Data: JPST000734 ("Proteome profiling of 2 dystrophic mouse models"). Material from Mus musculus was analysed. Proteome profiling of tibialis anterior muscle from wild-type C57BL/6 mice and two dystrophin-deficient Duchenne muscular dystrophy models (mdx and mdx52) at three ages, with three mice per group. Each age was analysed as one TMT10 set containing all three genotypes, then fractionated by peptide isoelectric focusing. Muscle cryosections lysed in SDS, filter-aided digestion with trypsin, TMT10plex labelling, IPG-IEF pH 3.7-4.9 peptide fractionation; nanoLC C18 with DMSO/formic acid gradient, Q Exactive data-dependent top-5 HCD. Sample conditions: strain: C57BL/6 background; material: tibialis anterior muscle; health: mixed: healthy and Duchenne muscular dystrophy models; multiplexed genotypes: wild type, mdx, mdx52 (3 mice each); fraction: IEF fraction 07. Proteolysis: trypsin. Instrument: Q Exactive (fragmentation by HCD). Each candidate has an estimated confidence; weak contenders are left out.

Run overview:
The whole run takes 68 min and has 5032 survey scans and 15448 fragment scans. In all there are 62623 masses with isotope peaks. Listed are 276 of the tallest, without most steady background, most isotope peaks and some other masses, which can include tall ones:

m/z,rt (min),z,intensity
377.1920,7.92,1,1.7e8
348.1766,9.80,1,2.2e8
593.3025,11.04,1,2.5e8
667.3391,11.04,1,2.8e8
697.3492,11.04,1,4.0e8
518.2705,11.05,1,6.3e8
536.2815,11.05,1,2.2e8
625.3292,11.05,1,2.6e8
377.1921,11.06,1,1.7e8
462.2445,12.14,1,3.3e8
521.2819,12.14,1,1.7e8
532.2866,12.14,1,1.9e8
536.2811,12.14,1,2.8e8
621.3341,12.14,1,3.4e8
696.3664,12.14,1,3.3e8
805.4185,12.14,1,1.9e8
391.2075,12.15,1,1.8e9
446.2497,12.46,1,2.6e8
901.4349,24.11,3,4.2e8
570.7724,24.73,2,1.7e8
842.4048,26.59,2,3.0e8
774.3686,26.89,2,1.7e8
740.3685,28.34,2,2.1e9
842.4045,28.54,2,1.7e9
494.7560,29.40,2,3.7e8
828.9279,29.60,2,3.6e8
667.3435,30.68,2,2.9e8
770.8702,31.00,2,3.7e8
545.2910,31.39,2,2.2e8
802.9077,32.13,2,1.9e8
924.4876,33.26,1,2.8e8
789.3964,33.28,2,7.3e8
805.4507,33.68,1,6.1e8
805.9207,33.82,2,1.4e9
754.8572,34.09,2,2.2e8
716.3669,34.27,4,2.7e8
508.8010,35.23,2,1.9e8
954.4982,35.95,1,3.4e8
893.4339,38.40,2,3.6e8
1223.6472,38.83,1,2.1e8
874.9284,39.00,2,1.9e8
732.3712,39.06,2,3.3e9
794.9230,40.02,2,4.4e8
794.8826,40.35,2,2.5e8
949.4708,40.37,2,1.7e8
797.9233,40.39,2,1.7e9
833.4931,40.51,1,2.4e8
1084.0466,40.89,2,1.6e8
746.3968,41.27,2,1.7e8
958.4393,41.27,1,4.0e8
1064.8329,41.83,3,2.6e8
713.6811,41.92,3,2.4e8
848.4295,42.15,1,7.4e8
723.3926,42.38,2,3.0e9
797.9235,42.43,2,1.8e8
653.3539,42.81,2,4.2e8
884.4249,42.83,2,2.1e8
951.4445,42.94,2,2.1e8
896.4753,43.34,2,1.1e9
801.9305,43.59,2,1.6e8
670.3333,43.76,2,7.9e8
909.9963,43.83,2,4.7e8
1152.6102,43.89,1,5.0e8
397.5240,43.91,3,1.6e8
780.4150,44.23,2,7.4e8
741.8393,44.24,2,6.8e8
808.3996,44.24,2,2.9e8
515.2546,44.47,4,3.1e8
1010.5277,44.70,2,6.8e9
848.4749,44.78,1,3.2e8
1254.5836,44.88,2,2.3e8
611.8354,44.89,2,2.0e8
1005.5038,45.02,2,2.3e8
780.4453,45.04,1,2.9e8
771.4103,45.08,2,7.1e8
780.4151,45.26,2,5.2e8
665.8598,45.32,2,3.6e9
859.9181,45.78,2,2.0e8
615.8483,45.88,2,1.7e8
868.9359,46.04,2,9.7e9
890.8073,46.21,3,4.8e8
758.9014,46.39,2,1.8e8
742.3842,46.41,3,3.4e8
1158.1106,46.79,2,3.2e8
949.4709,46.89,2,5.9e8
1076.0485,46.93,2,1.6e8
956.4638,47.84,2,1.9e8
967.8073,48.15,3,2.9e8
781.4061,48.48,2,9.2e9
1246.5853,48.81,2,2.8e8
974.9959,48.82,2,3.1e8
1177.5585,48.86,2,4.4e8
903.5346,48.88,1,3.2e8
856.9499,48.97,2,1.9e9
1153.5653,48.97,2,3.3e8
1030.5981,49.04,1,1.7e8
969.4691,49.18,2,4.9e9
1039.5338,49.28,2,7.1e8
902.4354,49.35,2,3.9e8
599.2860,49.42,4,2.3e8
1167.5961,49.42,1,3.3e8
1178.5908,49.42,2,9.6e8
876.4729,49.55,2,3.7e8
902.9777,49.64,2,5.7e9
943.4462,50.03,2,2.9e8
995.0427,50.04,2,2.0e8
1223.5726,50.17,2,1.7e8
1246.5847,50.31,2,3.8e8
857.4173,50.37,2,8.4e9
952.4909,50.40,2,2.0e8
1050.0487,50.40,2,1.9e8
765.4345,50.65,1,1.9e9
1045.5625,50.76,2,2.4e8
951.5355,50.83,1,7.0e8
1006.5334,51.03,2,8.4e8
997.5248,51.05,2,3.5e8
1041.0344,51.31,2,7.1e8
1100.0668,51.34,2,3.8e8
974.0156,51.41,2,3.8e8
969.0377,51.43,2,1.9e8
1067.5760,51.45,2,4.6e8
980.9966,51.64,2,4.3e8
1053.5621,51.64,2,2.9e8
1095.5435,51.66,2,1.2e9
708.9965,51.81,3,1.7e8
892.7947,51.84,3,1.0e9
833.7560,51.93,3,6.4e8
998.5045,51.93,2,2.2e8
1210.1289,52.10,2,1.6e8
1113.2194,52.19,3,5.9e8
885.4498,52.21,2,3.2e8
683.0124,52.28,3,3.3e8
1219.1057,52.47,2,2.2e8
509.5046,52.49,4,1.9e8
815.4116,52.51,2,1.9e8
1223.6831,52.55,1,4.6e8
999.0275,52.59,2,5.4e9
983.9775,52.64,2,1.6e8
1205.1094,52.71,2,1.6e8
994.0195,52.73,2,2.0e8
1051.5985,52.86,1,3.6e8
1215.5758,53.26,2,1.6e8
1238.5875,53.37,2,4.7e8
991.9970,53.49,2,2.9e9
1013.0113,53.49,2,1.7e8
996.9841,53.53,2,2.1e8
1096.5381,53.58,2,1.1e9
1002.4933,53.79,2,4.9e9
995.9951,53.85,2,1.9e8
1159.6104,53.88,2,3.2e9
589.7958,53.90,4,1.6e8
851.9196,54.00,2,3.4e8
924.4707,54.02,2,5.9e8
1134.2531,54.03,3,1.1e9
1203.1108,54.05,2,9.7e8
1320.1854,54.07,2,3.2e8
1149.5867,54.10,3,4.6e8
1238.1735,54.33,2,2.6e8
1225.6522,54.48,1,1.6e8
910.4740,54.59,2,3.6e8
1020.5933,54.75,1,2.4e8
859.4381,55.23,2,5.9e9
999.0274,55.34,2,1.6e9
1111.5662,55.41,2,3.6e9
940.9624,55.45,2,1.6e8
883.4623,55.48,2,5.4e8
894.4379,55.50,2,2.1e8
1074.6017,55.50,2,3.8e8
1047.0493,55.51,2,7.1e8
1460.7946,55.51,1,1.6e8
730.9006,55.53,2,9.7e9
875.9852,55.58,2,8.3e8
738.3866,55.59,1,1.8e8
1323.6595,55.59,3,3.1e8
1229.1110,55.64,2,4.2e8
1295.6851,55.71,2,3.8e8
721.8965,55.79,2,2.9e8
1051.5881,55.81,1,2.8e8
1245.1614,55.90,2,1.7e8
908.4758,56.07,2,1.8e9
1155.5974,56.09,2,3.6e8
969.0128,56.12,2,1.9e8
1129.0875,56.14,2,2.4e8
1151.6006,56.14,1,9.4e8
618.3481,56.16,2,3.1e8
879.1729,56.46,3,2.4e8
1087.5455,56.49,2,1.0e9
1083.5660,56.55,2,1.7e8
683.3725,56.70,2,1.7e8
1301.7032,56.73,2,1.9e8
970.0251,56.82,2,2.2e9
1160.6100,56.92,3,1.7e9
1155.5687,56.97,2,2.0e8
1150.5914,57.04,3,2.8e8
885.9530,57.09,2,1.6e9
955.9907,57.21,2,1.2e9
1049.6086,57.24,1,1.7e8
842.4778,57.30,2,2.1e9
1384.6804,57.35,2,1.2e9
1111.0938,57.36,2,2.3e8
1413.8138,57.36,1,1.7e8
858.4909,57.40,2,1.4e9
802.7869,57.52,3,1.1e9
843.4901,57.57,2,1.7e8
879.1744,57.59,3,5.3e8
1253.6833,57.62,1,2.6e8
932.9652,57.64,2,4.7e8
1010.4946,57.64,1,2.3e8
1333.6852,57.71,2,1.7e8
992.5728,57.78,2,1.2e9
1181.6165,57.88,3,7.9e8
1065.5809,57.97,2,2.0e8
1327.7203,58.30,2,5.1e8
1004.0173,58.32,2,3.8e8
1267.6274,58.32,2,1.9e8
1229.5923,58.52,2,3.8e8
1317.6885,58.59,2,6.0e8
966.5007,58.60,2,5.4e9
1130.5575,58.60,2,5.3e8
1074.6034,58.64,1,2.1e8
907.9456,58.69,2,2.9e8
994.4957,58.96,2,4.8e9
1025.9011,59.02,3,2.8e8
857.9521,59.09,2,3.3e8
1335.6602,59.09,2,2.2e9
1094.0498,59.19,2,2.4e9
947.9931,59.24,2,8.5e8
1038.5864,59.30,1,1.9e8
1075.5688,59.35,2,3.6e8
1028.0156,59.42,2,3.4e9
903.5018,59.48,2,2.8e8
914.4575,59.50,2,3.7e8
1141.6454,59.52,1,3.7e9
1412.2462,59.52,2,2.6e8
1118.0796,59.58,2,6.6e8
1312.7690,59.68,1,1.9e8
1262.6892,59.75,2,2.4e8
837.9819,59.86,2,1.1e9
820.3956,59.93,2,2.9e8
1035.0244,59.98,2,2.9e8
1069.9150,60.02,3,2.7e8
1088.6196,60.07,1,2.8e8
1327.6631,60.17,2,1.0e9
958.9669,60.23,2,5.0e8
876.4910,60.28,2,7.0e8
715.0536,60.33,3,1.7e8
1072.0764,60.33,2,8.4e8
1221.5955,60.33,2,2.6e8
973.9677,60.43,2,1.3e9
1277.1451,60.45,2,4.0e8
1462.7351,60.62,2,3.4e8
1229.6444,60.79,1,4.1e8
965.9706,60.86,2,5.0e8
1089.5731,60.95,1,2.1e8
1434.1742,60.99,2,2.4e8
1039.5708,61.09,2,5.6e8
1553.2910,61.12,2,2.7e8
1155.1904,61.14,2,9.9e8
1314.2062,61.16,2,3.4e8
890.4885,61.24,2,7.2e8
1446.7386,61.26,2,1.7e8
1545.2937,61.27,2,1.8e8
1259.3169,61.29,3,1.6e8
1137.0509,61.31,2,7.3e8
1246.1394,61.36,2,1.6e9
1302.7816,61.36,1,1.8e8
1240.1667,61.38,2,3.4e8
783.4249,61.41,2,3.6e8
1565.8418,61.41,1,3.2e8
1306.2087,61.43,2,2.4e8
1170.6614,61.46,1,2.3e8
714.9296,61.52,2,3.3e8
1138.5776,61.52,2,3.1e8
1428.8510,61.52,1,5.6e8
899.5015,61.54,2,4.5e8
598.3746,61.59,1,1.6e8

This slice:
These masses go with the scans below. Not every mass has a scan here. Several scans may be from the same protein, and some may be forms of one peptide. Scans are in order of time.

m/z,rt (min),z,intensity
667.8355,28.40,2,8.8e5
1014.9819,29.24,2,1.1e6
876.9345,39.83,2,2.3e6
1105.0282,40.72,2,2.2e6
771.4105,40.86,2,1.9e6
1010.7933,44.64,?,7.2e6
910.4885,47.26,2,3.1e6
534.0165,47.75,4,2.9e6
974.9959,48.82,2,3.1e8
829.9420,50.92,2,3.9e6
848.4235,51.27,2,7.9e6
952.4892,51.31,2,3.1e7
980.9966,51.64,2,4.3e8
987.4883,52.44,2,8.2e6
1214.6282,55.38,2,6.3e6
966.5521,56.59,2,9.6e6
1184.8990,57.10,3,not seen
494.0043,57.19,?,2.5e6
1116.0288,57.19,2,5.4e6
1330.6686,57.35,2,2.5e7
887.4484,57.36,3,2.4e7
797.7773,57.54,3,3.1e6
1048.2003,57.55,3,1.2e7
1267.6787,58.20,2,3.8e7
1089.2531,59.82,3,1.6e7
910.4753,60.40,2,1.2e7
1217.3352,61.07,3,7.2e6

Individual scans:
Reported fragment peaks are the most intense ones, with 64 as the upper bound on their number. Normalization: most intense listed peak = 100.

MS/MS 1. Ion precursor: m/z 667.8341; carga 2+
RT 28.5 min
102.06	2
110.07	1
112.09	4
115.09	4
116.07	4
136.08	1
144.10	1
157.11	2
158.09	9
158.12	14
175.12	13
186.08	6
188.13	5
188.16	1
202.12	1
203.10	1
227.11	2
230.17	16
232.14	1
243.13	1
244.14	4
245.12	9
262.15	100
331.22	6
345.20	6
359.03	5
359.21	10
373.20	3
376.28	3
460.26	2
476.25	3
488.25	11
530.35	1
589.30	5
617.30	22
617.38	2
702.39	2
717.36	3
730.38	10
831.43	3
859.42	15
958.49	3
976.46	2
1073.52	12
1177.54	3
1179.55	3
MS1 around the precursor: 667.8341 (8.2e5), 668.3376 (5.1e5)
Possible identities:
  [TMT6plex]-EEEIEVDSR (99%)
Protein: Nucleolar and coiled-body phosphoprotein 1 (Nolc1, E9Q5C9)
Peaks accounted for:
- 262.15: y2
- 617.30: b3
- 230.17: cleaved tag
- 859.42: b5
- 175.12: y1
- 1073.52: b7
- 488.25: b2
- 359.21: b1
- 730.38: b4
- 158.09: y1-NH3
- 245.12: y2-NH3
- 331.22: a1
- 589.30: a3
- 112.09: imm. R-NH3
- 244.14: y2-H2O
- 958.49: b6
- 831.43: a5
- 476.25: y4
- 702.39: a4
- 460.26: a2
- 157.11: y1-H2O
- 976.46: y8
- 102.06: imm. E
- 243.13: int(EI)

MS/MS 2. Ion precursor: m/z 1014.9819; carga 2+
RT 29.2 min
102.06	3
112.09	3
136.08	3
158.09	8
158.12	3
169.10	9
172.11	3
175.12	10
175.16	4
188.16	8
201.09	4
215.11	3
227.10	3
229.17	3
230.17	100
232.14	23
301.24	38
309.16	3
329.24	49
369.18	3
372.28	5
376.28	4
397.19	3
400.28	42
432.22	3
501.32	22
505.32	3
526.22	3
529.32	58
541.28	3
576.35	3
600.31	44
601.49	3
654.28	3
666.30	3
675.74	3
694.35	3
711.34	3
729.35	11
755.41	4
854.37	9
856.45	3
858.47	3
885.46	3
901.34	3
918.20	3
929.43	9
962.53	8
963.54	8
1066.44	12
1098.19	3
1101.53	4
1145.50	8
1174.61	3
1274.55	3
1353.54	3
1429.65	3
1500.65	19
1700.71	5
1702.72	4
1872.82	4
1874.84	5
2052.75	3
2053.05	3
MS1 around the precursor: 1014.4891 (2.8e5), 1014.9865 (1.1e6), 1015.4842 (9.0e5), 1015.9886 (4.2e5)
Possible identities:
  [TMT6plex]-VAEPEESEAEEPAAEGR (99%)
Protein: Matrix-remodeling-associated protein 7 (Mxra7, Q9CZH7)
Peaks accounted for:
- 230.17: cleaved tag
- 529.32: b3
- 329.24: b1
- 600.31: y6
- 400.28: b2
- 301.24: a1
- 232.14: y2
- 501.32: a3
- 1500.65: y14
- 729.35: y7
- 175.12: y1
- 929.43: y9
- 169.10: int(PA)
- 1145.50: y11
- 158.09: y1-NH3
- 372.28: a2
- 755.41: b5
- 201.09: int(AE)
- 432.22: y4
- 1429.65: b11
- 102.06: imm. E
- 711.34: y7-H2O
- 1274.55: y12
- 112.09: imm. R-NH3
- 215.11: y2-NH3
- 227.10: int(EP)
- 369.18: int(EPAA)

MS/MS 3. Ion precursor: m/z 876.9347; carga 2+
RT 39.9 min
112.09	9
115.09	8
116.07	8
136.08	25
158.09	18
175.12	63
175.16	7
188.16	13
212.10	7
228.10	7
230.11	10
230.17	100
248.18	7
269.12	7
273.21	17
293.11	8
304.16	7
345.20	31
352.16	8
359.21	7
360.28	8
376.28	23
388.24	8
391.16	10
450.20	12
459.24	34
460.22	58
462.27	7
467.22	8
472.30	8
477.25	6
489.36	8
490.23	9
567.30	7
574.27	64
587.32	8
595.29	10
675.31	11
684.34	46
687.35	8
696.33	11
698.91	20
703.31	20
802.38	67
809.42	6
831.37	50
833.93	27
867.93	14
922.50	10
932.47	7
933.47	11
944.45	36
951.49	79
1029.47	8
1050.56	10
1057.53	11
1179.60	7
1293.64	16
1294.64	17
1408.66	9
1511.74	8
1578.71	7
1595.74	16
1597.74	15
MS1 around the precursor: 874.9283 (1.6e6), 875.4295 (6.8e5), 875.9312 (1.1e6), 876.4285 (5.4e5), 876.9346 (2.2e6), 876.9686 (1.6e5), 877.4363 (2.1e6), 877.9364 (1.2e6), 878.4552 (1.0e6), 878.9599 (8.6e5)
Possible identities:
  [TMT6plex]-DDNEQLITQYER (99%)
Protein: C-Jun-amino-terminal kinase-interacting protein 4 (Spag9, Q58A65)
Peaks accounted for:
- 230.17: cleaved tag
- 574.27: b3
- 175.12: y1
- 460.22: b2
- 831.37: b5
- 944.45: b6
- 345.20: b1
- 136.08: imm. Y
- 703.31: b4
- 158.09: y1-NH3
- 1294.64: y10 isotope
- 1293.64: y10
- 867.93: precursor-H2O++
- 450.20: y3-NH3
- 675.31: a4
- 696.33: y5
- 1057.53: b7
- 230.11: int(TQ)
- 922.50: y7
- 1050.56: y8
- 112.09: imm. R-NH3
- 1408.66: y11
- 293.11: int(YE)
- 467.22: y3
- 1179.60: y9
- 212.10: int(TQ-H2O)
- 304.16: y2
- 809.42: y6

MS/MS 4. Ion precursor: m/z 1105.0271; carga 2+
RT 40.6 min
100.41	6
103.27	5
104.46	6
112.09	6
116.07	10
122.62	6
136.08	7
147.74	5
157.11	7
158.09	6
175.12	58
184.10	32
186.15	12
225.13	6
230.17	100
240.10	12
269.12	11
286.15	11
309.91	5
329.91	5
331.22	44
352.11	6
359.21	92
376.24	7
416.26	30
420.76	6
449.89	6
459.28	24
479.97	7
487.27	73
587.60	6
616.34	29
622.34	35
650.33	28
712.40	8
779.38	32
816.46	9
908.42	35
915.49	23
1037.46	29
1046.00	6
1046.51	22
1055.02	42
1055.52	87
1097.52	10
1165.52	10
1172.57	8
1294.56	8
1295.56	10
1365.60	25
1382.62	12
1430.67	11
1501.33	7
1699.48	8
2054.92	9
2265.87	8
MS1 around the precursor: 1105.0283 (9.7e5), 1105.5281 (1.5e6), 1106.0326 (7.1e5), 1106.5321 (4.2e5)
Possible identities:
  [TMT6plex]-EQYEEEQEAK[Succinyl]AELQR (90%)
Protein: Myosin-4 (Myh4, Q5SX39) (or a close relative)
Peaks accounted for:
- 230.17: cleaved tag
- 359.21: b1
- 487.27: b2
- 175.12: y1
- 331.22: a1
- 908.42: b5
- 622.34: a3
- 779.38: b4
- 416.26: y3
- 1037.46: b6
- 616.34: y5
- 650.33: b3
- 1365.60: b9
- 459.28: a2
- 915.49: y7
- 286.15: y2-NH3
- 1430.67: y11
- 1165.52: b7
- 1295.56: b8 isotope
- 1294.56: b8
- 157.11: y1-H2O
- 136.08: imm. Y
- 112.09: imm. R-NH3
- 158.09: y1-NH3

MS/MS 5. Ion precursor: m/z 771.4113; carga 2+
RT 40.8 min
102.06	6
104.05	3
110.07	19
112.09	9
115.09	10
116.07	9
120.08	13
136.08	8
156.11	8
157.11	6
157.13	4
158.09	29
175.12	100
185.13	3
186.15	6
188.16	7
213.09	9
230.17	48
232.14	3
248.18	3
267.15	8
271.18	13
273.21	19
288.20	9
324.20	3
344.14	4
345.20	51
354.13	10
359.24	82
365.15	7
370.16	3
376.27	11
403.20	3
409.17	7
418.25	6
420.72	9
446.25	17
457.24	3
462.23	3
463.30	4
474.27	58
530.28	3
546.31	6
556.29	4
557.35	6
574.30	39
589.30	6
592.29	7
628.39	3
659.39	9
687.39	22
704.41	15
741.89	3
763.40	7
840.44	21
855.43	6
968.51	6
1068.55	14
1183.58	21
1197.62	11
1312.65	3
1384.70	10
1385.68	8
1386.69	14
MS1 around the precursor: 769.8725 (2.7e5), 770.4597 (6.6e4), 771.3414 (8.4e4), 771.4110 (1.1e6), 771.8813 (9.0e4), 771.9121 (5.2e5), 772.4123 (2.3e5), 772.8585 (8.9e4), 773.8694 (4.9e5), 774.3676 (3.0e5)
Possible identities:
  [TMT6plex]-DTQLH[Oxidation]LDDALR (90%)
Protein: Myosin-4 (Myh4, Q5SX39) (or a close relative)
Peaks accounted for:
- 175.12: y1
- 359.24: y3
- 474.27: y4
- 345.20: b1
- 230.17: cleaved tag
- 574.30: b3
- 158.09: y1-NH3
- 687.39: b4
- 1183.58: b8
- 840.44: b5
- 110.07: imm. H
- 446.25: b2
- 1068.55: b7
- 271.18: y2-NH3
- 1197.62: y10
- 288.20: y2
- 659.39: a4
- 112.09: imm. R-NH3
- 420.72: b5++
- 267.15: int(LH[Oxidation])
- 592.29: b8++
- 855.43: y7
- 968.51: y8
- 546.31: a3
- 157.11: y1-H2O
- 418.25: a2
- 589.30: y5
- 556.29: b3-H2O
- 157.13: int(AL-CO)
- 344.14: int(LDD)
- 185.13: int(AL)
- 457.24: y4-NH3

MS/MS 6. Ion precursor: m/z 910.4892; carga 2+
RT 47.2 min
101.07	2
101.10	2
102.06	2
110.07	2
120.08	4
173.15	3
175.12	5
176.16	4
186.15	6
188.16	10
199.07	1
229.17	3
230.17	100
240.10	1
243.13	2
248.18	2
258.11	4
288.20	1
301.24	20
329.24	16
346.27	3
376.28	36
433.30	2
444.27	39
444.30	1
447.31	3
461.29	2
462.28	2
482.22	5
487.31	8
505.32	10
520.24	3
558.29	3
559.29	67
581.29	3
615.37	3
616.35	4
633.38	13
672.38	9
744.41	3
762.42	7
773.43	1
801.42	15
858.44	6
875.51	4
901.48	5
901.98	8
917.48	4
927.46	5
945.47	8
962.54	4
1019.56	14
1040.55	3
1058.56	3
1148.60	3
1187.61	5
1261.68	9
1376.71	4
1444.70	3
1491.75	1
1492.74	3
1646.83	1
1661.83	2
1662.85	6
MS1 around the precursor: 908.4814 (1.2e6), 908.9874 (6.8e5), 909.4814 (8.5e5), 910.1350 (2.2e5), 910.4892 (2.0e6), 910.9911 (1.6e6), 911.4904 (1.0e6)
Possible identities:
  [TMT6plex]-VDDLEGSLEQEK[TMT6plex] (99%)
Protein: Myosin-4 (Myh4, Q5SX39) (or a close relative)
Peaks accounted for:
- 230.17: cleaved tag
- 559.29: b3
- 444.27: b2
- 376.28: y1
- 301.24: a1
- 329.24: b1
- 801.42: b5
- 1019.56: y7
- 633.38: y3
- 505.32: y2
- 1261.68: y9
- 672.38: b4
- 945.47: b7
- 901.98: precursor-NH3++
- 487.31: y2-H2O
- 762.42: y4
- 858.44: b6
- 927.46: b7-H2O
- 1187.61: b9
- 901.48: precursor-H2O++
- 962.54: y6
- 616.35: y3-NH3
- 1376.71: y10
- 875.51: y5
- 917.48: a7
- 258.11: int(EQ)
- 1148.60: y8
- 1444.70: b11
- 1040.55: b8-H2O
- 615.37: y3-H2O
- 1058.56: b8
- 744.41: y4-H2O
- 243.13: int(LE)
- 101.07: imm. Q
- 102.06: imm. E
- 1491.75: y11
- 773.43: a5
- 240.10: int(EQ-H2O)

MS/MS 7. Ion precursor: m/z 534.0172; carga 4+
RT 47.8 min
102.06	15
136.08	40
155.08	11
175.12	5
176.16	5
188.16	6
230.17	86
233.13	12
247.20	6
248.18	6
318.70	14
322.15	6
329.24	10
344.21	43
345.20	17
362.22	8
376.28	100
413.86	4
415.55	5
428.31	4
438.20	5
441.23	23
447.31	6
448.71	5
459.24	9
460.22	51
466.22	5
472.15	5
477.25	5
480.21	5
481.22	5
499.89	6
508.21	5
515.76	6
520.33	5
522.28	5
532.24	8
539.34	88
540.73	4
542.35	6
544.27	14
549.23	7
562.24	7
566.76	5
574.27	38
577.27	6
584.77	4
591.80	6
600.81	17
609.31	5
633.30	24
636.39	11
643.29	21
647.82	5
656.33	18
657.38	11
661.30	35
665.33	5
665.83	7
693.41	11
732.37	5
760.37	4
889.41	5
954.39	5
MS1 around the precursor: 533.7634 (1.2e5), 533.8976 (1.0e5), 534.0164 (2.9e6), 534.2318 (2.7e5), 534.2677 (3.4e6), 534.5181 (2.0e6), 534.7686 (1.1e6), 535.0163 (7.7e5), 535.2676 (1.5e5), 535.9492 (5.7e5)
Possible identities:
  [TMT6plex]-DDNSVELTVAEGPYK[TMT6plex] plus a calcium ion in place of two protons (+37.947 Da), site not determined (90%)
Protein: Neutral alpha-glucosidase AB (Ganab, Q8BHN3)
Peaks accounted for:
- 376.28: y1
- 539.34: y2
- 230.17: cleaved tag
- 460.22: b2
- 136.08: imm. Y
- 574.27: b3
- 661.30: b4
- 633.30: a4
- 643.29: b4-H2O
- 345.20: b1
- 102.06: imm. E
- 318.70: y3++
- 636.39: y3
- 155.08: int(GP)
- 693.41: y4
- 515.76: y7++
- 466.22: y6++
- 889.41: b6
- 732.37: a5
- 760.37: b5

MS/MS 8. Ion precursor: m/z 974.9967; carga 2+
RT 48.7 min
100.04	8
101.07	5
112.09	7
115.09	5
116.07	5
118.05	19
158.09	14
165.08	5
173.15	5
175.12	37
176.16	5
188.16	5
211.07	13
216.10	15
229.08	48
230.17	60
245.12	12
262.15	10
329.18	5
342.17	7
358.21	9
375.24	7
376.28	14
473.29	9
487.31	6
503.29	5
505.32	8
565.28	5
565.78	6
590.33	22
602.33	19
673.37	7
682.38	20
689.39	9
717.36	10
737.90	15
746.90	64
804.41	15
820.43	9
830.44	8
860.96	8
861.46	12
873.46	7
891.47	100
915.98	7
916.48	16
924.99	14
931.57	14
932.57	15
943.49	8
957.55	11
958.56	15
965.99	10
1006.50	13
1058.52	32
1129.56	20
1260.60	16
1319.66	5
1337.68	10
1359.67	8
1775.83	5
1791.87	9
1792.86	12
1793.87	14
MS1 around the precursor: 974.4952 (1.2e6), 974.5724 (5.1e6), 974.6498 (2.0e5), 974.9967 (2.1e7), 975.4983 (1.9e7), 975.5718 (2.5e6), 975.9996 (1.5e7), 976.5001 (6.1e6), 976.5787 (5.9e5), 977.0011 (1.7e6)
Possible identities:
  [TMT6plex]-QLDEK[Succinyl]DAMVSQLSR (90%)
Protein: Myosin-4 (Myh4, Q5SX39)
Peaks accounted for:
- 891.47: y8
- 230.17: cleaved tag
- 175.12: y1
- 1058.52: b6
- 590.33: y5
- 1129.56: b7
- 1260.60: b8
- 158.09: y1-NH3
- 1006.50: y9
- 245.12: y2-NH3
- 965.99: precursor-H2O++
- 262.15: y2
- 689.39: y6
- 358.21: y3-NH3
- 820.43: y7
- 1359.67: b9
- 943.49: b5
- 375.24: y3
- 873.46: y8-H2O
- 112.09: imm. R-NH3
- 565.78: b7++ isotope
- 565.28: b7++
- 329.18: int(SQL)
- 503.29: y4
- 101.07: imm. Q

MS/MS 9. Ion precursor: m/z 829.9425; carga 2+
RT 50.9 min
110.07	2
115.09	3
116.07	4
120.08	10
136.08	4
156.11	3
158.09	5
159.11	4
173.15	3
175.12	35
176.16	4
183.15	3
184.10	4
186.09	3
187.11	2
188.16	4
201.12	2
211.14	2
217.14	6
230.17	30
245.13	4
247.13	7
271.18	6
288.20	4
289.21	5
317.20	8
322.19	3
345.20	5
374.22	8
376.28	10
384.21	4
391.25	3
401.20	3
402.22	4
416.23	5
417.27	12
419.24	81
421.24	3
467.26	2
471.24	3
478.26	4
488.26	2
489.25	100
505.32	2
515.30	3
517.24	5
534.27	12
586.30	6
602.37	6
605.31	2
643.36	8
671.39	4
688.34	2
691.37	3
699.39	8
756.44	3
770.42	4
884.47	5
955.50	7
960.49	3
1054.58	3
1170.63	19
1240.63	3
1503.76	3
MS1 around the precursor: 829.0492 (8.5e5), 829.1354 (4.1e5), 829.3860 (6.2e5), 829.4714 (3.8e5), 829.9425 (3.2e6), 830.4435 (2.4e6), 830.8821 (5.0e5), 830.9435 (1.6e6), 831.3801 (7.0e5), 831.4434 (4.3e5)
Possible identities:
  [TMT6plex]-SGDPIANAVADMLR (99%)
Protein: Tropomodulin-4 (Tmod4, Q9JLH8)
Peaks accounted for:
- 489.25: b3
- 419.24: y3
- 175.12: y1
- 230.17: cleaved tag
- 1170.63: y11
- 534.27: y4
- 374.22: b2
- 317.20: b1
- 699.39: b5
- 955.50: b8
- 586.30: b4
- 271.18: y2-NH3
- 217.14: int(ML-CO)
- 158.09: y1-NH3
- 884.47: b7
- 289.21: a1
- 517.24: y4-NH3
- 770.42: b6
- 402.22: y3-NH3
- 288.20: y2
- 671.39: a5
- 245.13: int(ML)
- 1240.63: b11
- 1054.58: b9
- 471.24: b3-H2O
- 183.15: int(PI-CO)
- 186.09: int(AN)
- 960.49: y9
- 605.31: y5
- 211.14: int(PI)
- 467.26: int(PIANA)

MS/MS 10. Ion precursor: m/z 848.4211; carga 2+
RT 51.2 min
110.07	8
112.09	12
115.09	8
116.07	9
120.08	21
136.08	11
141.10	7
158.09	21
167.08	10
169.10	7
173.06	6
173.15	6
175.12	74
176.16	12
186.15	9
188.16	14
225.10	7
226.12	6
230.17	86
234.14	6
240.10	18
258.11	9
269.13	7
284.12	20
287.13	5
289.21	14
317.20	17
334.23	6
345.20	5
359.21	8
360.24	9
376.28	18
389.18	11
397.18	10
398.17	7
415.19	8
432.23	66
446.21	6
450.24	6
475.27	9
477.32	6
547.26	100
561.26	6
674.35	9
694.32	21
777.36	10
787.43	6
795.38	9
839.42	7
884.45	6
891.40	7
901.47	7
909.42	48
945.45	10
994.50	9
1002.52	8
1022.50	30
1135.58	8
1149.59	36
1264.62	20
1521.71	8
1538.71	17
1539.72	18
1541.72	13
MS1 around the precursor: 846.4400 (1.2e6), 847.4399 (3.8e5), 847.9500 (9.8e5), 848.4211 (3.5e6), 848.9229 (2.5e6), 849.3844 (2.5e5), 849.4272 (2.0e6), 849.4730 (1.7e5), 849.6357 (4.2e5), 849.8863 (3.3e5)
Possible identities:
  [TMT6plex]-SDDFTNLLEQER (99%)
Protein: Filamin-A-interacting protein 1 (Filip1, Q9CS72)
Peaks accounted for:
- 547.26: b3
- 230.17: cleaved tag
- 175.12: y1
- 432.23: b2
- 909.42: b6
- 1149.59: y9
- 1022.50: b7
- 120.08: imm. F
- 694.32: b4
- 158.09: y1-NH3
- 1264.62: b9
- 240.10: int(EQ-H2O)
- 317.20: b1
- 289.21: a1
- 112.09: imm. R-NH3
- 777.36: b5-H2O
- 795.38: b5
- 994.50: a7
- 258.11: int(EQ)
- 674.35: y5
- 1002.52: y8
- 415.19: y3-NH3
- 1135.58: b8
- 901.47: y7
- 839.42: precursor-H2O++
- 891.40: b6-H2O
- 561.26: y4
- 884.45: y7-NH3
- 787.43: y6
- 287.13: y2-NH3

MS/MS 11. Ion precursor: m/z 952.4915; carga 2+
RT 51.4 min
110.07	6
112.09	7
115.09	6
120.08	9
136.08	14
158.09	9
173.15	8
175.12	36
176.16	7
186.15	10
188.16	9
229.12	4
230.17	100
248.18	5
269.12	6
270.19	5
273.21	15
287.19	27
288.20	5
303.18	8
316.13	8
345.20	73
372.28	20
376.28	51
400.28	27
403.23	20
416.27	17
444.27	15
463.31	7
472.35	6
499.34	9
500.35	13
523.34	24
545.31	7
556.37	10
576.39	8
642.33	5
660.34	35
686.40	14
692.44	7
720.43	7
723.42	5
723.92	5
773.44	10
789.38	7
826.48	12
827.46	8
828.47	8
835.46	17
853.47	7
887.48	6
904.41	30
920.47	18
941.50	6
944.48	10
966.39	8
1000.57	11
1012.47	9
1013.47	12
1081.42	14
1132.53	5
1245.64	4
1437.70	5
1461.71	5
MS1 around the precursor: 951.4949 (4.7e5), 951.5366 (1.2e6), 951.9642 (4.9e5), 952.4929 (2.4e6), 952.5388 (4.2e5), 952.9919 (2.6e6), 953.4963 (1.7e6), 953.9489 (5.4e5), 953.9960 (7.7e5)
Possible identities:
  [TMT6plex]-DVTDEDLNSYFK[TMT6plex] (99%)
Protein: 3-hydroxyisobutyryl-CoA hydrolase, mitochondrial (Hibch, Q8QZS1)
Peaks accounted for:
- 230.17: cleaved tag
- 345.20: b1
- 376.28: y1
- 660.34: b4
- 904.41: b6
- 523.34: y2
- 416.27: a2
- 444.27: b2
- 686.40: y3
- 136.08: imm. Y
- 1000.57: y6
- 773.44: y4
- 120.08: imm. F
- 789.38: b5
- 545.31: b3
- 887.48: y5
- 642.33: b4-H2O

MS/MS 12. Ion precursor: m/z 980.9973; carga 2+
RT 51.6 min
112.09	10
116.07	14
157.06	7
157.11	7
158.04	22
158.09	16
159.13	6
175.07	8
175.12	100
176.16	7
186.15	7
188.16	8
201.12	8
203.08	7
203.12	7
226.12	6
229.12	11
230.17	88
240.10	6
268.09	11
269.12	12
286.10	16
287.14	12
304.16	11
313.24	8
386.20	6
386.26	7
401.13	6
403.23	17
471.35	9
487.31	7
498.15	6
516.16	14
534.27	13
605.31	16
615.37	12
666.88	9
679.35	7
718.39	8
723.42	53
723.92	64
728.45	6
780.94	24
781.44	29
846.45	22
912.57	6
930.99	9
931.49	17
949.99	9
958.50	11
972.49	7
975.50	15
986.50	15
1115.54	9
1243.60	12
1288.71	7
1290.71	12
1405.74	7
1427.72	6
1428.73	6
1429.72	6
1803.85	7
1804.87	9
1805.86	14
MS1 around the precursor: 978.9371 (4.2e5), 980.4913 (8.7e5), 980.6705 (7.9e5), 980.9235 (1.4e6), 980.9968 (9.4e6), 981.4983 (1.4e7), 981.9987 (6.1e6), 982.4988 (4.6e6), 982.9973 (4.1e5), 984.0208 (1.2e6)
Possible identities:
  [TMT6plex]-GQDDLK[Succinyl]EQLAMVER (90%)
Protein: Myosin-4 (Myh4, Q5SX39)
Peaks accounted for:
- 175.12: y1
- 230.17: cleaved tag
- 846.45: y7
- 403.23: y3
- 158.09: y1-NH3
- 605.31: y5
- 975.50: y8
- 986.50: b6
- 534.27: y4
- 287.14: y2-NH3
- 1243.60: b8
- 304.16: y2
- 958.50: a6
- 112.09: imm. R-NH3
- 1115.54: b7
- 718.39: y6
- 972.49: precursor-NH3++
- 157.11: y1-H2O
- 386.20: y3-NH3
- 1429.72: b10 2nd isotope
- 1428.73: b10 isotope
- 1427.72: b10

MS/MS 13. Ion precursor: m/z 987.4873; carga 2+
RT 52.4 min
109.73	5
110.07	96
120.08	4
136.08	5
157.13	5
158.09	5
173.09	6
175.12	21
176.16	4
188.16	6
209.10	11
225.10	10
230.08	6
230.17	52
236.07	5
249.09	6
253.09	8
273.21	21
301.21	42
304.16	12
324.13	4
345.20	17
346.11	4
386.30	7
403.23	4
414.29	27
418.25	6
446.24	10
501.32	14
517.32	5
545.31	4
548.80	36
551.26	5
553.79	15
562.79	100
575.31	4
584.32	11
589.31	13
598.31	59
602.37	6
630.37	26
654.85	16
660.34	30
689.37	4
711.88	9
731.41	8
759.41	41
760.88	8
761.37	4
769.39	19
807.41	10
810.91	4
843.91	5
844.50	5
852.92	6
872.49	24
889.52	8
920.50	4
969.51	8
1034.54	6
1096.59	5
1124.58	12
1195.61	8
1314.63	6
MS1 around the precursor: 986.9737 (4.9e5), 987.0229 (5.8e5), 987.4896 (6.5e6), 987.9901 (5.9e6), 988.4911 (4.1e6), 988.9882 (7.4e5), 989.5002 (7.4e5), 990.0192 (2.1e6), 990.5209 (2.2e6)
Possible identities:
  [TMT6plex]-DTVDFLNYTATAEER (99%)
Protein: Epidermal growth factor receptor kinase substrate 8 (Eps8, Q08509)
Peaks accounted for:
- 230.17: cleaved tag
- 660.34: b4
- 175.12: y1
- 345.20: b1
- 304.16: y2
- 446.24: b2
- 807.41: b5
- 418.25: a2
- 1034.54: b7
- 1314.63: y11
- 136.08: imm. Y
- 517.32: a3
- 158.09: y1-NH3
- 920.50: b6
- 120.08: imm. F
- 545.31: b3

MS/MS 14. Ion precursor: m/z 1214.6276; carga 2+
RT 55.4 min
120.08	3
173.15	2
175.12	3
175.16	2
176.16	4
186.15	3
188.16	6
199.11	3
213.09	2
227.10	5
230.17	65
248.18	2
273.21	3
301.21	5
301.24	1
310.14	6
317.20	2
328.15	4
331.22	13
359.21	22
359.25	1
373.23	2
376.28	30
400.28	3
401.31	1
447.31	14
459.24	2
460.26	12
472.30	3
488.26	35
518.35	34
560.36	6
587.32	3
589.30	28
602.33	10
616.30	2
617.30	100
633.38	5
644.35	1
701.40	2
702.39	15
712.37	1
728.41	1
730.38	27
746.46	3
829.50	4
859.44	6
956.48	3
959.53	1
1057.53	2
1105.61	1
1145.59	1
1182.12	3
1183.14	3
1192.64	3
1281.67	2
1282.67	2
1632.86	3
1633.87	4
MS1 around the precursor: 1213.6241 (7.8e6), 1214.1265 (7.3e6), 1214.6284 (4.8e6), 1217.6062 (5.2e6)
Possible identities:
  [TMT6plex]-EEEIPETISFEM[Oxidation]LDAAK[TMT6plex] isolated at M+2 (90%)
Peaks accounted for:
- 617.30: b3
- 230.17: cleaved tag
- 488.26: b2
- 518.35: y3
- 376.28: y1
- 589.30: a3
- 730.38: b4
- 359.21: b1
- 702.39: a4
- 447.31: y2
- 331.22: a1
- 460.26: a2
- 310.14: int(PET-H2O)
- 633.38: y4
- 227.10: int(PE)
- 829.50: y6-CH4SO
- 328.15: int(PET)
- 1192.64: y9-CH4SO
- 956.48: b6
- 120.08: imm. F
- 746.46: y5
- 199.11: int(PE-CO)
- 1057.53: b7
- 712.37: b4-H2O
- 359.25: y1-NH3
- 1105.61: y8-CH4SO

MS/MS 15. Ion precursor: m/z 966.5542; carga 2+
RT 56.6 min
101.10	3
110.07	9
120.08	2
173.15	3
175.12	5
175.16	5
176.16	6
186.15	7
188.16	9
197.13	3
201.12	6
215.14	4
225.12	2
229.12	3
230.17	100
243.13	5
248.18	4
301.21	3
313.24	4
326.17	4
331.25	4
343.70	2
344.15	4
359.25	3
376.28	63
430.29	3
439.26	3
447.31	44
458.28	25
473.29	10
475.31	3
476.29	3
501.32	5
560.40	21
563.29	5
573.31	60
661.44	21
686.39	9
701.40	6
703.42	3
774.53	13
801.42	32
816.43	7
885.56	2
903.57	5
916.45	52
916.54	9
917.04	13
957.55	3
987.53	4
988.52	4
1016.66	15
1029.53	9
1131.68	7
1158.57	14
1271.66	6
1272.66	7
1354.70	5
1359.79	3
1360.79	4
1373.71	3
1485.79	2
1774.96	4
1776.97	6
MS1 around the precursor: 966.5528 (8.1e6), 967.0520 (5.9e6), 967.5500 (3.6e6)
Possible identities:
  [TMT6plex]-K[Succinyl]DIDDLELTLAK[TMT6plex] (90%)
Protein: Myosin-4 (Myh4, Q5SX39) (or a close relative)
Peaks accounted for:
- 230.17: cleaved tag
- 376.28: y1
- 573.31: b2
- 916.45: b5
- 447.31: y2
- 801.42: b4
- 458.28: b1
- 661.44: y4
- 560.40: y3
- 1016.66: y7
- 1158.57: b7
- 774.53: y5
- 686.39: b3
- 1029.53: b6
- 1131.68: y8
- 1272.66: b8 isotope
- 1271.66: b8
- 201.12: int(DI-CO)
- 1354.70: b9-H2O
- 903.57: y6
- 243.13: int(LE)
- 1360.79: y10 isotope
- 344.15: int(DID)
- 215.14: int(LT)
- 229.12: int(DI)
- 957.55: precursor-H2O++
- 1359.79: y10
- 197.13: int(LT-H2O)
- 359.25: y1-NH3
- 430.29: a1
- 1485.79: b10
- 225.12: int(LE-H2O)
- 885.56: y6-H2O

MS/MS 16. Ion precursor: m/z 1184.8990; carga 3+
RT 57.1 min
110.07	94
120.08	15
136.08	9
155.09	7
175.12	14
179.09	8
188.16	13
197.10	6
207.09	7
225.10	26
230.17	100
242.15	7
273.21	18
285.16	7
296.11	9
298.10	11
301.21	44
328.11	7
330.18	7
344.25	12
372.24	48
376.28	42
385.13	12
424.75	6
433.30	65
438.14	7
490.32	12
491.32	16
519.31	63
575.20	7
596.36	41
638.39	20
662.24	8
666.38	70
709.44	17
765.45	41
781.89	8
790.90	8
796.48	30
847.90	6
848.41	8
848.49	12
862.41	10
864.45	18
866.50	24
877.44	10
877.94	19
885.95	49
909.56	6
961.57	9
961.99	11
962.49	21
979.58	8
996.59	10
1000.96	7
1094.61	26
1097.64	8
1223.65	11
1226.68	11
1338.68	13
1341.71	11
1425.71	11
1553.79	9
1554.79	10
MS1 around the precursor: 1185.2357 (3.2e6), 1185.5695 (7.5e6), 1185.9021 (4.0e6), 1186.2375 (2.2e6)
Possible identities:
  [TMT6plex]-AAFFVTLDEDSHC[Carbamidomethyl]YNPDDETSLSLYGK[TMT6plex] (99%)
Protein: Carnitine O-palmitoyltransferase 1, muscle isoform (Cpt1b, Q924X2)
Peaks accounted for:
- 230.17: cleaved tag
- 110.07: imm. H
- 666.38: b4
- 433.30: y2
- 519.31: b3
- 372.24: b2
- 301.21: b1
- 376.28: y1
- 765.45: b5
- 596.36: y3
- 796.48: y5
- 225.10: int(SH)
- 1094.61: b8
- 866.50: b6
- 638.39: a4
- 273.21: a1
- 709.44: y4
- 491.32: a3
- 120.08: imm. F
- 1338.68: b10
- 344.25: a2
- 848.49: b6-H2O
- 385.13: int(SHC[Carbamidomethyl])
- 1226.68: y9
- 1223.65: b9
- 298.10: int(HC[Carbamidomethyl])
- 1425.71: b11
- 1341.71: y10
- 996.59: y7
- 1554.79: y12 isotope
- 1553.79: y12
- 136.08: imm. Y
- 961.57: b7-H2O
- 1097.64: y8
- 979.58: b7
- 781.89: b12++
- 207.09: int(SH-H2O)
- 328.11: int(PDD)
- 575.20: int(HC[Carbamidomethyl]YN)
- 438.14: int(C[Carbamidomethyl]YN)
- 197.10: int(SH-CO)
- 909.56: y6

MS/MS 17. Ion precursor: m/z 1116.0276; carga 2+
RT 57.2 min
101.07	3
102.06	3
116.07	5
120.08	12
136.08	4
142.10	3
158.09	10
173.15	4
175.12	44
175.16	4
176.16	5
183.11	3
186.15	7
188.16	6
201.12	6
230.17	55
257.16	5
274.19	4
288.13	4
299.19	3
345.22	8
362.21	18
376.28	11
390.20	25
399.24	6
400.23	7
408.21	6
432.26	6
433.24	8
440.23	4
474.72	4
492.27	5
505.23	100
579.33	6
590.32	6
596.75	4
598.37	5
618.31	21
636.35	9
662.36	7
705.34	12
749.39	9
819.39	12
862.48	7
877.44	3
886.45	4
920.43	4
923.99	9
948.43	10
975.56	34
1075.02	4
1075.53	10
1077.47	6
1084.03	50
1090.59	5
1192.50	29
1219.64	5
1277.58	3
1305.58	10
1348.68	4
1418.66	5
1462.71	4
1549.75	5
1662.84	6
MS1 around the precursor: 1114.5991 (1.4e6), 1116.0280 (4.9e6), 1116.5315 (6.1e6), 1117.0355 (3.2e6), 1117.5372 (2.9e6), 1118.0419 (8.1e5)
Possible identities:
  [TMT6plex]-C[Carbamidomethyl]DLSNEEDILSM[Oxidation]FSAVR (99%)
Protein: Dehydrogenase/reductase SDR family member 11 (Dhrs11, Q3U0B3)
Peaks accounted for:
- 505.23: b2
- 230.17: cleaved tag
- 1084.03: precursor-CH4SO++
- 175.12: y1
- 975.56: y9-CH4SO
- 1192.50: b8
- 390.20: b1
- 618.31: b3
- 362.21: a1
- 120.08: imm. F
- 705.34: b4
- 819.39: b5
- 1305.58: b9
- 158.09: y1-NH3
- 948.43: b6
- 749.39: y7-CH4SO
- 345.22: y3
- 862.48: y8-CH4SO
- 662.36: y6-CH4SO
- 1077.47: b7
- 432.26: y4
- 1662.84: y15-CH4SO
- 579.33: y5
- 590.32: a3
- 201.12: int(LS)
- 1549.75: y14-CH4SO
- 1219.64: y11-CH4SO
- 257.16: y2-NH3
- 1418.66: b10
- 1090.59: y10-CH4SO
- 920.43: a6
- 274.19: y2
- 1348.68: y12-CH4SO
- 1462.71: y13-CH4SO
- 1277.58: a9
- 183.11: int(LS-H2O)
- 102.06: imm. E

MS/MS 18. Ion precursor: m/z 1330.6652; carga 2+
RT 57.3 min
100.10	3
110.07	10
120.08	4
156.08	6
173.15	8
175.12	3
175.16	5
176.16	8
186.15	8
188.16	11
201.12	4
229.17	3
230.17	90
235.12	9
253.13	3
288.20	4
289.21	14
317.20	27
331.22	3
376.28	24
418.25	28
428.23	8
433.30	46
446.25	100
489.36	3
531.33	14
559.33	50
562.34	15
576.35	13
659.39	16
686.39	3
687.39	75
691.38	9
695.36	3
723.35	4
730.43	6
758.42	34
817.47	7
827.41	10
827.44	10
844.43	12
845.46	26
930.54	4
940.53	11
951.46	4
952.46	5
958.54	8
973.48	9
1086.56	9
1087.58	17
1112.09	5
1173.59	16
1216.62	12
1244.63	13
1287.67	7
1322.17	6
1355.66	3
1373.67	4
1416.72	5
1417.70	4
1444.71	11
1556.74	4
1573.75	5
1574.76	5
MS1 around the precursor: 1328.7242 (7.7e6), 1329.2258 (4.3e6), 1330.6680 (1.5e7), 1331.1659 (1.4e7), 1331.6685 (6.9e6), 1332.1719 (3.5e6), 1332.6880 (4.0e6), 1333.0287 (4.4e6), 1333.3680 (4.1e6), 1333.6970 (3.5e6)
Possible identities:
  [TMT6plex]-SELQASLEEAEASLEH[Oxidation]EEGK[TMT6plex] (90%)
Protein: Myosin-4 (Myh4, Q5SX39)
Peaks accounted for:
- 446.25: b2
- 230.17: cleaved tag
- 687.39: b4
- 559.33: b3
- 433.30: y2
- 758.42: b5
- 418.25: a2
- 317.20: b1
- 845.46: b6
- 376.28: y1
- 1087.58: b8
- 659.39: a4
- 1173.59: y8
- 562.34: y3
- 289.21: a1
- 531.33: a3
- 1244.63: y9
- 844.43: y5
- 1216.62: b9
- 1444.71: y11
- 940.53: b7-H2O
- 110.07: imm. H
- 827.41: y5-NH3
- 827.44: b6-H2O
- 973.48: y6
- 1086.56: y7
- 691.38: y4
- 958.54: b7
- 428.23: b2-H2O
- 817.47: a6
- 1287.67: b10
- 730.43: a5
- 1322.17: precursor-NH3++
- 1574.76: y12 isotope
- 1573.75: y12
- 930.54: a7
- 1373.67: y10
- 201.12: int(SL)
- 1355.66: y10-H2O

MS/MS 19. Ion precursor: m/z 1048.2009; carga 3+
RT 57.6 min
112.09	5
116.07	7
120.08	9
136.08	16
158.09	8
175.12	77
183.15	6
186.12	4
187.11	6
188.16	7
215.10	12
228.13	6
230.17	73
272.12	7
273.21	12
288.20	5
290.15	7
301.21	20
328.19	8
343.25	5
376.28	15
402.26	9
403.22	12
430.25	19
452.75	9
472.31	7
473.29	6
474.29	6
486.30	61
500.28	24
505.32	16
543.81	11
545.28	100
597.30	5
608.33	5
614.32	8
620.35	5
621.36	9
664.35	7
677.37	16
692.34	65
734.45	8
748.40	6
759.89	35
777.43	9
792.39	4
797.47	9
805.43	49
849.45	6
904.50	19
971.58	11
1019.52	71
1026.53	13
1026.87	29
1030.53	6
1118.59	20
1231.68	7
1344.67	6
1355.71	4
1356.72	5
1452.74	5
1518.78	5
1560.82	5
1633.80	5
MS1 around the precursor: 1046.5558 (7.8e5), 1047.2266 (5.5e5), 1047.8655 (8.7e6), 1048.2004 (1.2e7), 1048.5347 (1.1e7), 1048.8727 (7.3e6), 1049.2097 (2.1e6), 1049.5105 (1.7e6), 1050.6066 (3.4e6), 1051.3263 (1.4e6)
Possible identities:
  [TMT6plex]-AEDFIVDVINVDYGM[Oxidation]EDK[TMT6plex]NPIDR isolated at M+1 (98%)
Protein: Deoxynucleoside triphosphate triphosphohydrolase SAMHD1 (Samhd1, Q60710)
Peaks accounted for:
- 545.28: b3
- 175.12: y1
- 230.17: cleaved tag
- 1019.52: b7
- 692.34: b4
- 486.30: y6++
- 805.43: b5
- 1026.87: precursor-CH4SO+++ isotope
- 500.28: y4
- 1118.59: b8
- 301.21: b1
- 430.25: b2
- 904.50: b6
- 136.08: imm. Y
- 1026.53: precursor-CH4SO+++
- 273.21: a1
- 215.10: int(VD)
- 971.58: y6
- 543.81: y7++
- 120.08: imm. F
- 777.43: a5
- 402.26: a2
- 614.32: y5
- 158.09: y1-NH3
- 328.19: int(IVD)
- 472.31: int(K[TMT6plex]N)
- 664.35: a4
- 1231.68: b9
- 290.15: y2
- 187.11: int(VD-CO)
- 473.29: int(DK[TMT6plex])
- 1344.67: y9-H2O
- 228.13: int(IN)
- 1633.80: y12-CH4SO
- 1518.78: y11-CH4SO
- 597.30: y5-NH3
- 608.33: y8++
- 112.09: imm. R-NH3
- 1356.72: y10-CH4SO isotope
- 1355.71: y10-CH4SO

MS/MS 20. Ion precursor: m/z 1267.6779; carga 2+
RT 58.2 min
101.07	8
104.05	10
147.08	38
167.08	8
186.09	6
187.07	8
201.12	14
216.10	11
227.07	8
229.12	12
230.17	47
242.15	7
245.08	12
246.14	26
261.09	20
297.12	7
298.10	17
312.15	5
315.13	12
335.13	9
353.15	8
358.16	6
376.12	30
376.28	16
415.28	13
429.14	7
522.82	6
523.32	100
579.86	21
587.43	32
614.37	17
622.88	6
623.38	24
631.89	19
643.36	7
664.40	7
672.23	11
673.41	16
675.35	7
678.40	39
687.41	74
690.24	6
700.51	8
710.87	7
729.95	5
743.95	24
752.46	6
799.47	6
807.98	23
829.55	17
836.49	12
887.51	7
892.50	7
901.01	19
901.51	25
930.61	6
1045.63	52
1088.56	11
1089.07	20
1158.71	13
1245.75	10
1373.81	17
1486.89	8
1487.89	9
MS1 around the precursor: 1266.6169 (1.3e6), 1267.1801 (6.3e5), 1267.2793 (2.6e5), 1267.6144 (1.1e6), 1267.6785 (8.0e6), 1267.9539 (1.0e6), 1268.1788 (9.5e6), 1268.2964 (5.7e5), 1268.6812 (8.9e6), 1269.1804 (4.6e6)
Possible identities:
  [TMT6plex]-K[TMT6plex]LETDISQIQGEMEDIVQ (99%)
Protein: Myosin-4 (Myh4, Q5SX39) (or a close relative)
Peaks accounted for:
- 1045.63: b5
- 230.17: cleaved tag
- 147.08: y1
- 587.43: b1
- 376.12: int(MED)
- 246.14: y2
- 901.51: b12++ isotope
- 743.95: b9++
- 807.98: b10++
- 1089.07: b15++ isotope
- 901.01: b12++
- 829.55: b3
- 1373.81: b8
- 1158.71: b6
- 315.13: int(QGE)
- 836.49: b11++
- 229.12: y2-NH3
- 1088.56: b15++
- 1245.75: b7
- 104.05: imm. M
- 1487.89: b9 isotope
- 700.51: b2
- 101.07: imm. Q
- 1486.89: b9
- 892.50: b12-NH3++
- 297.12: int(QGE-H2O)
- 930.61: b4
- 358.16: int(EDI)
- 799.47: b10-NH3++

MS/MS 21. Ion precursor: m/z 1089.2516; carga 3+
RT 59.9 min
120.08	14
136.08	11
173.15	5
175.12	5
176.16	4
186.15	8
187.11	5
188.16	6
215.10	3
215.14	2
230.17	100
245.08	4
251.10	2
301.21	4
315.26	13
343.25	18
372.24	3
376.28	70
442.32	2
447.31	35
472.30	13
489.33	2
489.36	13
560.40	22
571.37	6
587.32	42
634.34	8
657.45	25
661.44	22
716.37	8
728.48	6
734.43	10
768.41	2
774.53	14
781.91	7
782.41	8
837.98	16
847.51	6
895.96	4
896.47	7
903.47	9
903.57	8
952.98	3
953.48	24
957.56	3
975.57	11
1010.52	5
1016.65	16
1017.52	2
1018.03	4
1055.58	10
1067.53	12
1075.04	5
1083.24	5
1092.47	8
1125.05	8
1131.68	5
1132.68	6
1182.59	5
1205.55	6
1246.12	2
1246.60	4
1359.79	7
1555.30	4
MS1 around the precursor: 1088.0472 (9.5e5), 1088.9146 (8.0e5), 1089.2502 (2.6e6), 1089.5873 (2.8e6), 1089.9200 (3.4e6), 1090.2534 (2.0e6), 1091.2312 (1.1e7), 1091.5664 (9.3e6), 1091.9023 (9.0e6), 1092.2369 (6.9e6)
Possible identities:
  [TMT6plex]-LEDEC[Carbamidomethyl]SELK[TMT6plex]K[Succinyl]DIDDLELTLAK[TMT6plex] isolated at M+1 (90%)
Protein: Myosin-4 (Myh4, Q5SX39) (or a close relative)
Peaks accounted for:
- 230.17: cleaved tag
- 376.28: y1
- 587.32: b3
- 447.31: y2
- 953.48: b11++
- 560.40: y3
- 661.44: y4
- 343.25: b1
- 1016.65: y7
- 774.53: y5
- 315.26: a1
- 472.30: b2
- 1067.53: b13++
- 903.57: y6
- 716.37: b4
- 1092.47: b7
- 1125.05: b14++
- 782.41: b9++ isotope
- 896.47: b10++ isotope
- 1359.79: y10
- 781.91: b9++
- 1205.55: b8
- 1132.68: y8 isotope
- 1131.68: y8
- 1083.24: precursor-NH3+++
- 895.96: b10++
- 245.08: int(ED)
- 215.14: int(LT)
- 1246.12: b16++

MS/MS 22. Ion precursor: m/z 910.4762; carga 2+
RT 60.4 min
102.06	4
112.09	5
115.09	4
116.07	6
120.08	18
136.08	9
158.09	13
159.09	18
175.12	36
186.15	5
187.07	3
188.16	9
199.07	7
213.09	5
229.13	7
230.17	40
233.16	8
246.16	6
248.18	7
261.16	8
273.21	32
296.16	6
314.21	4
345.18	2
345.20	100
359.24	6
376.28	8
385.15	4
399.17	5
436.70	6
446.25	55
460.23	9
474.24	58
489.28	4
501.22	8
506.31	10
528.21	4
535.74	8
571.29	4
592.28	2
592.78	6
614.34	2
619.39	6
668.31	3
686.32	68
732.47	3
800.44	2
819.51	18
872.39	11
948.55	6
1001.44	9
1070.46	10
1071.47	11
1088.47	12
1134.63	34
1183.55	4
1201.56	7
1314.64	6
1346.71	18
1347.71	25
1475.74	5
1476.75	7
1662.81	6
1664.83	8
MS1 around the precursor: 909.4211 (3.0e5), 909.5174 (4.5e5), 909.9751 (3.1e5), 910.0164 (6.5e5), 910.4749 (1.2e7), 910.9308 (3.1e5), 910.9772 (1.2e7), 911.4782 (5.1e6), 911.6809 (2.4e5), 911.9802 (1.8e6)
Possible identities:
  [TMT6plex]-DEPDWESLIFLAR (99%)
Protein: GMP synthase [glutamine-hydrolyzing] (Gmps, Q3THK7)
Peaks accounted for:
- 345.20: b1
- 686.32: b4
- 474.24: b2
- 446.25: a2
- 230.17: cleaved tag
- 175.12: y1
- 1134.63: y9
- 1347.71: y11 isotope
- 819.51: y7
- 1346.71: y11
- 159.09: imm. W
- 120.08: imm. F
- 158.09: y1-NH3
- 1088.47: b7
- 1071.47: b7-H2O isotope
- 872.39: b5
- 1070.46: b7-H2O
- 506.31: y4
- 1001.44: b6
- 261.16: int(IF)
- 233.16: int(IF-CO)
- 1476.75: y12 isotope
- 1201.56: b8
- 229.13: y2-NH3
- 948.55: y8
- 619.39: y5
- 246.16: y2
- 1314.64: b9
- 359.24: y3
- 1475.74: y12
- 213.09: int(PD)
- 112.09: imm. R-NH3
- 399.17: int(PDW)
- 489.28: y4-NH3
- 102.06: imm. E
- 314.21: int(SLI)
- 528.21: int(EPDW)
- 571.29: b3
- 1183.55: b8-H2O
- 668.31: b4-H2O
- 732.47: y6

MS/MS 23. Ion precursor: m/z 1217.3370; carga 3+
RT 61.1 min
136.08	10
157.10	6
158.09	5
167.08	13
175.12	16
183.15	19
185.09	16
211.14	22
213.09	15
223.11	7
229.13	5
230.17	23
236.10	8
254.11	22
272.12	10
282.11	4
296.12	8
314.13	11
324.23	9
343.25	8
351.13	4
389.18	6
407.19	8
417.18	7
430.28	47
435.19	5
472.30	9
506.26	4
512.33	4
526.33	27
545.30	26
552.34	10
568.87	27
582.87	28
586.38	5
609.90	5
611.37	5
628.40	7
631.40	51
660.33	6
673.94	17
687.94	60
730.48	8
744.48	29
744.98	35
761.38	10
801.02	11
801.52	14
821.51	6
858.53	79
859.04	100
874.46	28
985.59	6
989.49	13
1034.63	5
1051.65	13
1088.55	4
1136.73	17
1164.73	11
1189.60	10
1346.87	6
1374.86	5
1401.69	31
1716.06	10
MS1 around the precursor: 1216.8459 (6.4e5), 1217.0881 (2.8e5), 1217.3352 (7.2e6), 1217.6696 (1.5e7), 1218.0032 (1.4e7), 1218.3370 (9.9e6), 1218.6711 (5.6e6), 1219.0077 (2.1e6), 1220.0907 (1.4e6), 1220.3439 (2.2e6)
Possible identities:
  [TMT6plex]-LERPLVNLPLLLDPSSYVPDTVDLTDDALAR (99%)
Protein: 4'-phosphopantetheine phosphatase (Pank4, Q80YV4)
Peaks accounted for:
- 859.04: b13++ isotope
- 858.53: b13++
- 687.94: b10++
- 631.40: b9++
- 430.28: y4
- 744.98: b11++ isotope
- 1401.69: y13
- 744.48: b11++
- 582.87: b8++
- 874.46: y8
- 526.33: b7++
- 545.30: y5
- 230.17: cleaved tag
- 211.14: int(PL)
- 254.11: int(PSS-H2O)
- 183.15: int(PL-CO)
- 1136.73: a8
- 185.09: int(PS)
- 175.12: y1
- 213.09: int(DP)
- 801.52: b12++ isotope
- 1051.65: b7
- 167.08: int(PS-H2O)
- 989.49: y9
- 801.02: b12++
- 1164.73: b8
- 314.13: int(PDT)
- 761.38: y7
- 1189.60: y11
- 272.12: int(PSS)
- 136.08: imm. Y
- 552.34: int(PLLLD)
- 1716.06: b13
- 472.30: b2
- 324.23: int(LPL)
- 343.25: b1
- 296.12: int(PDT-H2O)
- 628.40: b3
- 660.33: y6
- 821.51: b5-NH3
- 985.59: b16-NH3++
- 157.10: int(PS-CO)
- 1346.87: a10
- 1034.63: b7-NH3
- 435.19: int(PSSY)
- 611.37: b3-NH3
- 229.13: y2-NH3
- 158.09: y1-NH3
- 1374.86: b10
- 1088.55: y10

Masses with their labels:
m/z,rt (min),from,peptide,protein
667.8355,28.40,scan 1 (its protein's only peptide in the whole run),[TMT6plex]-EEEIEVDSR,Nolc1 (rests on one peptide)
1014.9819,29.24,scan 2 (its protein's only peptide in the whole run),[TMT6plex]-VAEPEESEAEEPAAEGR,Mxra7 (rests on one peptide)
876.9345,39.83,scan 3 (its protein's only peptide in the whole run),[TMT6plex]-DDNEQLITQYER,Spag9 (rests on one peptide)
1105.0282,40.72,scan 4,[TMT6plex]-EQYEEEQEAK[Succinyl]AELQR,Myh4 (or a close relative)
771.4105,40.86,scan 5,[TMT6plex]-DTQLH[Oxidation]LDDALR,Myh4 (or a close relative)
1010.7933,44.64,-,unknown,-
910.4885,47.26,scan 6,[TMT6plex]-VDDLEGSLEQEK[TMT6plex],Myh4 (or a close relative)
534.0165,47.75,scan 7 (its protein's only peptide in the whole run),[TMT6plex]-DDNSVELTVAEGPYK[TMT6plex] with a calcium ion in place of two protons (+37.947 Da) (unlocalised),Ganab (rests on one peptide)
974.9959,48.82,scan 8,[TMT6plex]-QLDEK[Succinyl]DAMVSQLSR,Myh4
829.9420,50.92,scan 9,[TMT6plex]-SGDPIANAVADMLR,Tmod4
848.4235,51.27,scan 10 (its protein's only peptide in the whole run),[TMT6plex]-SDDFTNLLEQER,Filip1 (rests on one peptide)
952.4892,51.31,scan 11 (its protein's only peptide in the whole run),[TMT6plex]-DVTDEDLNSYFK[TMT6plex],Hibch (rests on one peptide)
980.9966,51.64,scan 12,[TMT6plex]-GQDDLK[Succinyl]EQLAMVER,Myh4
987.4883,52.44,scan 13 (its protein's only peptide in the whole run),[TMT6plex]-DTVDFLNYTATAEER,Eps8 (rests on one peptide)
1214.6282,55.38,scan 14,[TMT6plex]-EEEIPETISFEM[Oxidation]LDAAK[TMT6plex] isolated at M+2,-
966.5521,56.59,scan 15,[TMT6plex]-K[Succinyl]DIDDLELTLAK[TMT6plex],Myh4 (or a close relative)
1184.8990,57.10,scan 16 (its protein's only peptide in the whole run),[TMT6plex]-AAFFVTLDEDSHC[Carbamidomethyl]YNPDDETSLSLYGK[TMT6plex],Cpt1b (rests on one peptide)
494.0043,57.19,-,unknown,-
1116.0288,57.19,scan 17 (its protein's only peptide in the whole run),[TMT6plex]-C[Carbamidomethyl]DLSNEEDILSM[Oxidation]FSAVR,Dhrs11 (rests on one peptide)
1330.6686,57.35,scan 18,[TMT6plex]-SELQASLEEAEASLEH[Oxidation]EEGK[TMT6plex],Myh4
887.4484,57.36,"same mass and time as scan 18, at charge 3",[TMT6plex]-SELQASLEEAEASLEH[Oxidation]EEGK[TMT6plex],Myh4
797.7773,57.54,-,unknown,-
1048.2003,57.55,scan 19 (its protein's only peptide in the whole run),[TMT6plex]-AEDFIVDVINVDYGM[Oxidation]EDK[TMT6plex]NPIDR isolated at M+1,Samhd1 (rests on one peptide)
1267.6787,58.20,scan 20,[TMT6plex]-K[TMT6plex]LETDISQIQGEMEDIVQ,Myh4 (or a close relative)
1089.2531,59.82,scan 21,[TMT6plex]-LEDEC[Carbamidomethyl]SELK[TMT6plex]K[Succinyl]DIDDLELTLAK[TMT6plex] isolated at M+1,Myh4 (or a close relative)
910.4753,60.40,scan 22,[TMT6plex]-DEPDWESLIFLAR,Gmps
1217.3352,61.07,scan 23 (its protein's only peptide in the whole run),[TMT6plex]-LERPLVNLPLLLDPSSYVPDTVDLTDDALAR,Pank4 (rests on one peptide)

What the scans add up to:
- Scans 4, 5, 6, 8, 12, 15, 18, 20 and 21: 9 peptides of Myosin-4 (Myh4, Q5SX39). These scans cover residues 947-967, 1035-1046, 1294-1307, 1349-1363, 1542-1561, 1656-1680 and 1733-1750 of its 1939 residues. 6 of the peptides could also come from a close relative.